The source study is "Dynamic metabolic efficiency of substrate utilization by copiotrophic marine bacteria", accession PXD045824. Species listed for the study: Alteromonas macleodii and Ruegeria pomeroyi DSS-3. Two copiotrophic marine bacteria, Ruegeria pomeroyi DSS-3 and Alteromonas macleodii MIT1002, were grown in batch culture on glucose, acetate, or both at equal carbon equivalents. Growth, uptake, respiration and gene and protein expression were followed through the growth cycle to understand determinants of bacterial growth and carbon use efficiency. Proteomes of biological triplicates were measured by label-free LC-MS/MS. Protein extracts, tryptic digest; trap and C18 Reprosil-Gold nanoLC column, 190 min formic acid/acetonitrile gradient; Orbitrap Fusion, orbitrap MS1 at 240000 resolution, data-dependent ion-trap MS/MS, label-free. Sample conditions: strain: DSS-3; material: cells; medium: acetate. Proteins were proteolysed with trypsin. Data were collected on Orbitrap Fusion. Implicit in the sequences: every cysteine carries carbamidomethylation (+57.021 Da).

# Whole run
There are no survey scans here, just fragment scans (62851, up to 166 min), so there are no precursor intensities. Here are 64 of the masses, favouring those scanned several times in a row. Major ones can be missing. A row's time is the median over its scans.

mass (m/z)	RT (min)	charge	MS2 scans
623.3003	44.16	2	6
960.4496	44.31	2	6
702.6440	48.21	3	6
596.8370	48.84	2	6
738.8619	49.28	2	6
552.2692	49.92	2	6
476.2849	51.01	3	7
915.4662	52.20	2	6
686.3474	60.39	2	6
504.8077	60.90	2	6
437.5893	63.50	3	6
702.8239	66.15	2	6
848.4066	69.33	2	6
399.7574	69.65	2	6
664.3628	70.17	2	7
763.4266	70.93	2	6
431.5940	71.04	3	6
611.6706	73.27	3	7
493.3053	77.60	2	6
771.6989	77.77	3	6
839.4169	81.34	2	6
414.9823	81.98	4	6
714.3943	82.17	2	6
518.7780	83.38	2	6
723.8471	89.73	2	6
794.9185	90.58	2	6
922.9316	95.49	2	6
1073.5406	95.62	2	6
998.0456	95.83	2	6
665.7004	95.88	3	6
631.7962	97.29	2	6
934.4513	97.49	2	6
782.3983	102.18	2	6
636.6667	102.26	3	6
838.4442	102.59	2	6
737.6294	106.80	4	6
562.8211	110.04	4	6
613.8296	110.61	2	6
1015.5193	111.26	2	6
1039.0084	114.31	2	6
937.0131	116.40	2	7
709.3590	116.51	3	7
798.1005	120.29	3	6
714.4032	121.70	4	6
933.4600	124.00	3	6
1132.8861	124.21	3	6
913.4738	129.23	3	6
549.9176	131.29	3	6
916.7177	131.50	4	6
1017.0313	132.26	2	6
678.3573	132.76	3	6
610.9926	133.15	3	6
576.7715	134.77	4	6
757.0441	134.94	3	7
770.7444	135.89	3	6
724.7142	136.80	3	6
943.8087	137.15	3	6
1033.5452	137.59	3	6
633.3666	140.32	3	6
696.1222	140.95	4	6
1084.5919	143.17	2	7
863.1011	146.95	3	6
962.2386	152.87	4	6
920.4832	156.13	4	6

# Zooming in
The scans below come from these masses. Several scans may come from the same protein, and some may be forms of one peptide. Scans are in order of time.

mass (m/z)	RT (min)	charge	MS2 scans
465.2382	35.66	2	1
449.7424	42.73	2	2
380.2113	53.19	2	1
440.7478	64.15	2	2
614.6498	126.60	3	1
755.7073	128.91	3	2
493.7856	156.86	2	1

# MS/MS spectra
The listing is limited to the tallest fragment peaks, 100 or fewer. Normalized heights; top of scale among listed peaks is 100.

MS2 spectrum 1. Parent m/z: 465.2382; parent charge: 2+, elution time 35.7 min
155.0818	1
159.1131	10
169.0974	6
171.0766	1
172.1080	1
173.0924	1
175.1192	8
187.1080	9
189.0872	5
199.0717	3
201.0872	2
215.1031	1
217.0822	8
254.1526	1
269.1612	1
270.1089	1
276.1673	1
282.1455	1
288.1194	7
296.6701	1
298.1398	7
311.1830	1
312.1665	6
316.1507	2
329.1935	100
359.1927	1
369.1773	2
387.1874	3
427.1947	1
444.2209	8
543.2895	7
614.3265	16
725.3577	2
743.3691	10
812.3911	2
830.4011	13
Explained peaks: [(175.1192, "y1"), (329.1935, "y3"), (444.2209, "y4"), (543.2895, "y5"), (614.3265, "y6"), (743.3691, "y7"), (830.4011, "y8"), (187.1080, "b2"), (316.1507, "b3"), (387.1874, "b4"), (311.1830, "y3-H2O"), (312.1665, "y3-NH3"), (427.1947, "y4-NH3"), (725.3577, "y7-H2O"), (812.3911, "y8-H2O"), (169.0974, "b2-H2O"), (298.1398, "b3-H2O"), (369.1773, "b4-H2O"), (159.1131, "a2"), (359.1927, "a4"), (155.0818, "internal-PG"), (173.0924, "internal-EA-CO"), (189.0872, "internal-SE-CO"), (199.0717, "internal-SE-H2O"), (201.0872, "internal-EA"), (215.1031, "internal-VD"), (217.0822, "internal-SE"), (270.1089, "internal-DPG"), (288.1194, "internal-SEA")]
Putative peptide: VSEAVDPGR
Confidence: confident, 99%
Source protein: Corrinoid adenosyltransferase (cobO, Q5LX46)

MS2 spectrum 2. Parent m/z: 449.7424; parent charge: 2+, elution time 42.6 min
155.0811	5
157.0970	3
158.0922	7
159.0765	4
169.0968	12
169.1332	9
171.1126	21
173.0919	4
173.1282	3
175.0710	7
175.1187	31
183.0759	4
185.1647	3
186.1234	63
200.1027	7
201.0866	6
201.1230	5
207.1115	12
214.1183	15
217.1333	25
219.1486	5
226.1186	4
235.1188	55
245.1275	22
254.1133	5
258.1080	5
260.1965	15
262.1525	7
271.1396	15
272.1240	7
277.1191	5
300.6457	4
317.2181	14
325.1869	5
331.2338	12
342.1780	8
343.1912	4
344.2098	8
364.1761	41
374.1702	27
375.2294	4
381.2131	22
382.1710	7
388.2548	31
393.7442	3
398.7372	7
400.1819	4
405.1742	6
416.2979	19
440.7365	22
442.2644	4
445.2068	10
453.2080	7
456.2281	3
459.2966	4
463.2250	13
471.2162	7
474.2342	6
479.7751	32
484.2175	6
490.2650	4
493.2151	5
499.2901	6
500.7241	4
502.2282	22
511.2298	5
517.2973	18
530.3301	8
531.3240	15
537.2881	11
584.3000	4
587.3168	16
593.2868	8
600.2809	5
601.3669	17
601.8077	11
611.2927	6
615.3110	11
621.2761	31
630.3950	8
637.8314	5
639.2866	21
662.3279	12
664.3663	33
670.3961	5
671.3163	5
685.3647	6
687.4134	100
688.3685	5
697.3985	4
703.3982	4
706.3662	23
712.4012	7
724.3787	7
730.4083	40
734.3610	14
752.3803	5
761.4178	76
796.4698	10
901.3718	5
Explained peaks: [(260.1965, "y2"), (317.2181, "y3"), (388.2548, "y4"), (517.2973, "y5"), (664.3663, "y6"), (761.4178, "y7"), (381.2131, "y7²⁺"), (235.1188, "b2"), (511.2298, "b4"), (639.2866, "b6"), (499.2901, "y5-H2O"), (364.1761, "b3-H2O"), (493.2151, "b4-H2O"), (621.2761, "b6-H2O"), (734.3610, "b7-H2O"), (611.2927, "a6"), (440.7365, "parent-H2O²⁺"), (258.1080, "internal-EAG"), (374.1702, "internal-PFE"), (405.1742, "internal-FEAG"), (445.2068, "internal-PFEA"), (502.2282, "internal-PFEAG"), (615.3110, "internal-PFEAGI")]
Putative peptide: HPFEAGIK
Confidence: confident, 99%
Source protein: Corrinoid adenosyltransferase (cobO, Q5LX46)

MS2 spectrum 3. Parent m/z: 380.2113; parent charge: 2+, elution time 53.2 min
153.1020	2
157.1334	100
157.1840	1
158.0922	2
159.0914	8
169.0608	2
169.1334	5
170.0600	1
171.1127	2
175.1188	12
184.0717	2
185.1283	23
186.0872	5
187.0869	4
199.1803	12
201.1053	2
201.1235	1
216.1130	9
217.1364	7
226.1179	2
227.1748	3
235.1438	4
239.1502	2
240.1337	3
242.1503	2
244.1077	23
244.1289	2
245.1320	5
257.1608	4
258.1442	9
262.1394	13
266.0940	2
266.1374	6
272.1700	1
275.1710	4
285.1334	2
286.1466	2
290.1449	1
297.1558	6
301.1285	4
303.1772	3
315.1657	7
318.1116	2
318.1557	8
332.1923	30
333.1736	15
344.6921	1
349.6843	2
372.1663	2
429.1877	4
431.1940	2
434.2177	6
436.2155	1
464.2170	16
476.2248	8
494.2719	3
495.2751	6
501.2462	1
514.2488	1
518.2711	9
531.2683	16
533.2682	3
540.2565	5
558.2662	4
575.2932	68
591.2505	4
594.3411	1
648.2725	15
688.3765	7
Explained peaks: [(275.1710, "y2"), (332.1923, "y3"), (518.2711, "y4"), (575.2932, "y5"), (688.3765, "y6"), (344.6921, "y6²⁺"), (185.1283, "b2"), (242.1503, "b3"), (257.1608, "y2-H2O"), (258.1442, "y2-NH3"), (315.1657, "y3-NH3"), (501.2462, "y4-NH3"), (558.2662, "y5-NH3"), (157.1334, "a2"), (158.0922, "internal-GQ-CO"), (171.1127, "internal-LG"), (186.0872, "internal-GQ"), (216.1130, "internal-GW-CO"), (244.1077, "internal-GW"), (301.1285, "internal-GWG"), (372.1663, "internal-WGQ"), (429.1877, "internal-GWGQ"), (159.0914, "W immonium")]
Putative peptide: ALGWGQK
Confidence: confident, 99%
Source protein: Corrinoid adenosyltransferase (cobO, Q5LX46)

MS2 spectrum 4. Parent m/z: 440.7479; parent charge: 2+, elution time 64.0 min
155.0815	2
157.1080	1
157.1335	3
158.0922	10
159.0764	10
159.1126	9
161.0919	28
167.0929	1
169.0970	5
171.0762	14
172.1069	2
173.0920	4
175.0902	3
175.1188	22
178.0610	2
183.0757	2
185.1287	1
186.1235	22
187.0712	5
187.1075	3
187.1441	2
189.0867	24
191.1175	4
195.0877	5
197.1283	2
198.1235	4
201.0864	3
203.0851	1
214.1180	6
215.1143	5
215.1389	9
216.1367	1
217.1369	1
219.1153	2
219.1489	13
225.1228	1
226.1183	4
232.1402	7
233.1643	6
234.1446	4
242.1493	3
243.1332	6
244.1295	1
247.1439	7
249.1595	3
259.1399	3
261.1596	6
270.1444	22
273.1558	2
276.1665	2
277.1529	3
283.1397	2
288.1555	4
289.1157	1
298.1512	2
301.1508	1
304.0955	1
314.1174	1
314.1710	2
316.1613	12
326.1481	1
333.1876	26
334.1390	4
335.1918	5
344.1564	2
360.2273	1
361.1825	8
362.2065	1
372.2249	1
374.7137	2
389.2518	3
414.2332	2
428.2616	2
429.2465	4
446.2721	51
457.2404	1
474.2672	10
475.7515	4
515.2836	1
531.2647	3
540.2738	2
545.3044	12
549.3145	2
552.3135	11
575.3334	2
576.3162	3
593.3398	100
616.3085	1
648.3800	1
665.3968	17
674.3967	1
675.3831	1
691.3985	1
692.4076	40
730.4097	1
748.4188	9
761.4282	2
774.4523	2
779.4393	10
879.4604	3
Explained peaks: [(175.1188, "y1"), (232.1402, "y2"), (333.1876, "y3"), (446.2721, "y4"), (593.3398, "y5"), (692.4076, "y6"), (779.4393, "y7"), (189.0867, "b2"), (288.1555, "b3"), (157.1080, "y1-H2O"), (158.0922, "y1-NH3"), (215.1143, "y2-NH3"), (316.1613, "y3-NH3"), (428.2616, "y4-H2O"), (429.2465, "y4-NH3"), (575.3334, "y5-H2O"), (576.3162, "y5-NH3"), (674.3967, "y6-H2O"), (675.3831, "y6-NH3"), (761.4282, "y7-H2O"), (171.0762, "b2-H2O"), (270.1444, "b3-H2O"), (161.0919, "a2"), (159.0764, "internal-TG"), (159.1126, "internal-SV-CO"), (169.0970, "internal-SV-H2O"), (187.1075, "internal-SV"), (187.1441, "internal-LT-CO"), (197.1283, "internal-LT-H2O"), (215.1389, "internal-LT"), (219.1489, "internal-VF-CO"), (233.1643, "internal-FL-CO"), (247.1439, "internal-VF"), (261.1596, "internal-FL"), (360.2273, "internal-VFL"), (362.2065, "internal-FLT")]
Putative peptide: TSVFLTGR
Confidence: confident, 99%
Source protein: Corrinoid adenosyltransferase (cobO, Q5LX46)
Another precursor seems to contribute: GAIEAMGDKITSK, 3+, precursor 440.90. Ions: y2 234.1446, b3 242.1493, y3 335.1918, y6 691.3985, y7 748.4188, y8 879.4604

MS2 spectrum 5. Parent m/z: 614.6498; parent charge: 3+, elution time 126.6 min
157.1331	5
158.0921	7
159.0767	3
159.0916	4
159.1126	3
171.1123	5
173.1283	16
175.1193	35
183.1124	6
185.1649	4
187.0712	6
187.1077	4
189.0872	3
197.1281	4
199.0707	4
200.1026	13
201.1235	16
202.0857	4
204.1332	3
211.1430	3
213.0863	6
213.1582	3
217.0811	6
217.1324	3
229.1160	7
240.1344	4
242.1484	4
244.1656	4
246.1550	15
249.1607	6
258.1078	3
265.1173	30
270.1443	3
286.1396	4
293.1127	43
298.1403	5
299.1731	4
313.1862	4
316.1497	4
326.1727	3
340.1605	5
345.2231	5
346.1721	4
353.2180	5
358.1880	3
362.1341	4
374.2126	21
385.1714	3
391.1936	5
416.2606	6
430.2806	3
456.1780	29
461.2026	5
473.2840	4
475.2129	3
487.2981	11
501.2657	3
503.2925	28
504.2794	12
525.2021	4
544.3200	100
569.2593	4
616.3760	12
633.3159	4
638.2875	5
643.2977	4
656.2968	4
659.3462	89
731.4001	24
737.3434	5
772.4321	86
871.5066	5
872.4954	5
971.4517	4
Explained peaks: [(175.1193, "y1"), (246.1550, "y2"), (374.2126, "y3"), (487.2981, "y4"), (544.3200, "y5"), (659.3462, "y6"), (772.4321, "y7"), (871.5066, "y8"), (293.1127, "b2"), (456.1780, "b3"), (569.2593, "b4"), (656.2968, "b5"), (158.0921, "y1-NH3"), (638.2875, "b5-H2O"), (737.3434, "b6-H2O"), (265.1173, "a2"), (159.1126, "internal-SV-CO"), (171.1123, "internal-GL"), (173.1283, "internal-LS-CO"), (183.1124, "internal-LS-H2O"), (185.1649, "internal-VL-CO"), (187.1077, "internal-SV"), (189.0872, "internal-DT-CO"), (199.0707, "internal-DT-H2O"), (200.1026, "internal-QA"), (201.1235, "internal-LS"), (213.1582, "internal-VL"), (217.0811, "internal-DT"), (229.1160, "internal-LD"), (242.1484, "internal-LQ"), (286.1396, "internal-LDG"), (298.1403, "internal-VDT-H2O"), (299.1731, "internal-GLQ"), (313.1862, "internal-LQA"), (316.1497, "internal-VDT")]
Putative peptide: YEYLSVDTVLDGLQAR
Confidence: confident, 99%
Source protein: Corrinoid adenosyltransferase (cobO, Q5LX46)

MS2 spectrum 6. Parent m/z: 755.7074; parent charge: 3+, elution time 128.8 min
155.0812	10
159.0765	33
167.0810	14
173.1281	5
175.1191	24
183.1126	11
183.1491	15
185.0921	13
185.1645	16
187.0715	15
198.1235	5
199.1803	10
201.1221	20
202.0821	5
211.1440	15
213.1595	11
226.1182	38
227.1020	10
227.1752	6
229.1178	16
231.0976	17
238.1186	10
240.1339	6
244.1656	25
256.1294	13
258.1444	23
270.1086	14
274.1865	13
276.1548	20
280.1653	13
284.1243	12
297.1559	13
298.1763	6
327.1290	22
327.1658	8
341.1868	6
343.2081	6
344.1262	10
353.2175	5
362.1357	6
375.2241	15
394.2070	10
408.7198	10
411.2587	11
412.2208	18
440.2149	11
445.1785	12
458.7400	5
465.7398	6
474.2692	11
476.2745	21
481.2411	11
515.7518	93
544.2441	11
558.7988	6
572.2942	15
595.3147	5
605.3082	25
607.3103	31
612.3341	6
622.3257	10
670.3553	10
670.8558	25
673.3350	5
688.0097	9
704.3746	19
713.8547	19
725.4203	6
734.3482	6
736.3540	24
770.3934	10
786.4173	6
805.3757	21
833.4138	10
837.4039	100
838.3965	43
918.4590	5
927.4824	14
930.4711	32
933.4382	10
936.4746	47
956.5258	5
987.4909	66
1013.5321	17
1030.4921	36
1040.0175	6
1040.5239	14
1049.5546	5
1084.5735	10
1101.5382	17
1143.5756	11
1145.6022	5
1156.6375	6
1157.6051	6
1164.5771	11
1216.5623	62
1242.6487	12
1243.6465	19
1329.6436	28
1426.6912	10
Explained peaks: [(276.1548, "y2"), (375.2241, "y3"), (476.2745, "y4"), (607.3103, "y5"), (736.3540, "y6"), (837.4039, "y7"), (936.4746, "y8"), (1049.5546, "y9"), (1164.5771, "y10"), (927.4824, "y16²⁺"), (1040.0175, "y18²⁺"), (187.0715, "b2"), (284.1243, "b3"), (1030.4921, "b9"), (515.7518, "b9²⁺"), (1101.5382, "b10"), (1216.5623, "b11"), (1329.6436, "b12"), (258.1444, "y2-H2O"), (918.4590, "y8-H2O"), (159.0765, "a2"), (256.1294, "a3"), (297.1559, "internal-APQ"), (344.1262, "internal-TEM-H2O"), (362.1357, "internal-TEM"), (1040.5239, "y18²⁺ isotope")]
Putative peptide: DAPQALRDYADLVTEMTVEK
Confidence: confident, 99%
Source protein: Corrinoid adenosyltransferase (cobO, Q5LX46)
Another precursor seems to contribute: SNPSLLILPGDGIGPEVMAEVR, 3+, precursor 755.40. Ions: y1 175.1191, b2 202.0821, y2 274.1865, y4 474.2692, y5 605.3082, b6 612.3341, y6 704.3746, b7 725.4203, y7 833.4138, y8 930.4711, y9 987.4909, y11 1157.6051, y14 1426.6912

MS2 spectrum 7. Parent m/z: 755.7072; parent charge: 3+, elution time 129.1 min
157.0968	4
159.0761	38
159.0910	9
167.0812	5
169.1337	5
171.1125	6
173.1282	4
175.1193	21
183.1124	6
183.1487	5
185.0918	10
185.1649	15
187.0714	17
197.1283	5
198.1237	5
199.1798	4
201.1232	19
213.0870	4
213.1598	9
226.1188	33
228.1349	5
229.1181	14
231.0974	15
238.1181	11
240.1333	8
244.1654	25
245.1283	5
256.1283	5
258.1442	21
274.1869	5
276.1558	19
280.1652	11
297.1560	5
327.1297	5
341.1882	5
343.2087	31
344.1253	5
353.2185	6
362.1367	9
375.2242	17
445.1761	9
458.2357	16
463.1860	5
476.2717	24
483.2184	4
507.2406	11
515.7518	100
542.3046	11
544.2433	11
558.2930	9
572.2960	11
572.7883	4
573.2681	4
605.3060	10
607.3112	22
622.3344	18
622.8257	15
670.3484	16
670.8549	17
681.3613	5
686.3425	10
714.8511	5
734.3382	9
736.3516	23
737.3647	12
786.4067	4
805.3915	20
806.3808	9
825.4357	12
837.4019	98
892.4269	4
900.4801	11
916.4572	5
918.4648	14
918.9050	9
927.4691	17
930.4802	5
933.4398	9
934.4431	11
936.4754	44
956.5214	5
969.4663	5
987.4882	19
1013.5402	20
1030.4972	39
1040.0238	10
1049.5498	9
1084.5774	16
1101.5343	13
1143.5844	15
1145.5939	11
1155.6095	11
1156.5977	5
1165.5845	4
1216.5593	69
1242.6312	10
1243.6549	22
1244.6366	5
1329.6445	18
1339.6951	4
Same precursor as scan 6 and at about the same time. Shared peaks include scan 6's y4, y5, y6, y7, y8, y9, y16²⁺ and y18²⁺.
Explained peaks: [(276.1558, "y2"), (375.2242, "y3"), (476.2717, "y4"), (607.3112, "y5"), (736.3516, "y6"), (837.4019, "y7"), (936.4754, "y8"), (1049.5498, "y9"), (927.4691, "y16²⁺"), (1040.0238, "y18²⁺"), (187.0714, "b2"), (483.2184, "b5"), (1030.4972, "b9"), (515.7518, "b9²⁺"), (1101.5343, "b10"), (1216.5593, "b11"), (1329.6445, "b12"), (258.1442, "y2-H2O"), (918.4648, "y8-H2O"), (507.2406, "b9-NH3²⁺"), (159.0761, "a2"), (256.1283, "a3"), (173.1282, "internal-VT-CO"), (183.1124, "internal-VT-H2O"), (185.1649, "internal-LV-CO"), (198.1237, "internal-PQ-CO"), (201.1232, "internal-VT"), (213.0870, "internal-TE-H2O"), (213.1598, "internal-LV"), (226.1188, "internal-PQ"), (229.1181, "internal-DL"), (231.0974, "internal-TE"), (297.1560, "internal-APQ"), (344.1253, "internal-TEM-H2O"), (362.1367, "internal-TEM"), (463.1860, "internal-TEMT")]
Putative peptide: DAPQALRDYADLVTEMTVEK
Confidence: confident, 99%
Source protein: Corrinoid adenosyltransferase (cobO, Q5LX46)

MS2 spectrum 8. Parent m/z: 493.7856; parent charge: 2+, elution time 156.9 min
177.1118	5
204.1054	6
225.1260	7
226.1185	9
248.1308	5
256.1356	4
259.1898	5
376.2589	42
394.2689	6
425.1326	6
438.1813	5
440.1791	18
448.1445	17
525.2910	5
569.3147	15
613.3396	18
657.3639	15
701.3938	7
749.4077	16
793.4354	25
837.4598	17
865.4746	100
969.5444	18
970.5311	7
Explained peaks: [(701.3938, "y5"), (569.3147, "b5"), (793.4354, "b7-H2O")]
Putative peptide: GVQRQEIR via the M+1 peak
Confidence: tentative, 50%
Source protein: Isocitrate lyase (AVL55_13965, A0A126Q1N2, Alteromonas macleodii), if the peptide is right

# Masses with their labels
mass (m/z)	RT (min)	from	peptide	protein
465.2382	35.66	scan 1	VSEAVDPGR	cobO
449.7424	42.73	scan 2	HPFEAGIK	cobO
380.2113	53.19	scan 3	ALGWGQK	cobO
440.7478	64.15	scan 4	TSVFLTGR	cobO
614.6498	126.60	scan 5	YEYLSVDTVLDGLQAR	cobO
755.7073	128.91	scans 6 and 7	DAPQALRDYADLVTEMTVEK	cobO
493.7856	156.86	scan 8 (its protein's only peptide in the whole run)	GVQRQEIR via the M+1 peak (uncertain)	Isocitrate lyase (A0A126Q1N2), if the peptide is right (rests on one peptide)

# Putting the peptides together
- Scans 1, 2, 3, 4, 5, 6 and 7: 6 peptides of Corrinoid adenosyltransferase (cobO, Q5LX46). These scans cover residues 22-30, 54-60, 138-153 and 157-192 of its 199 residues.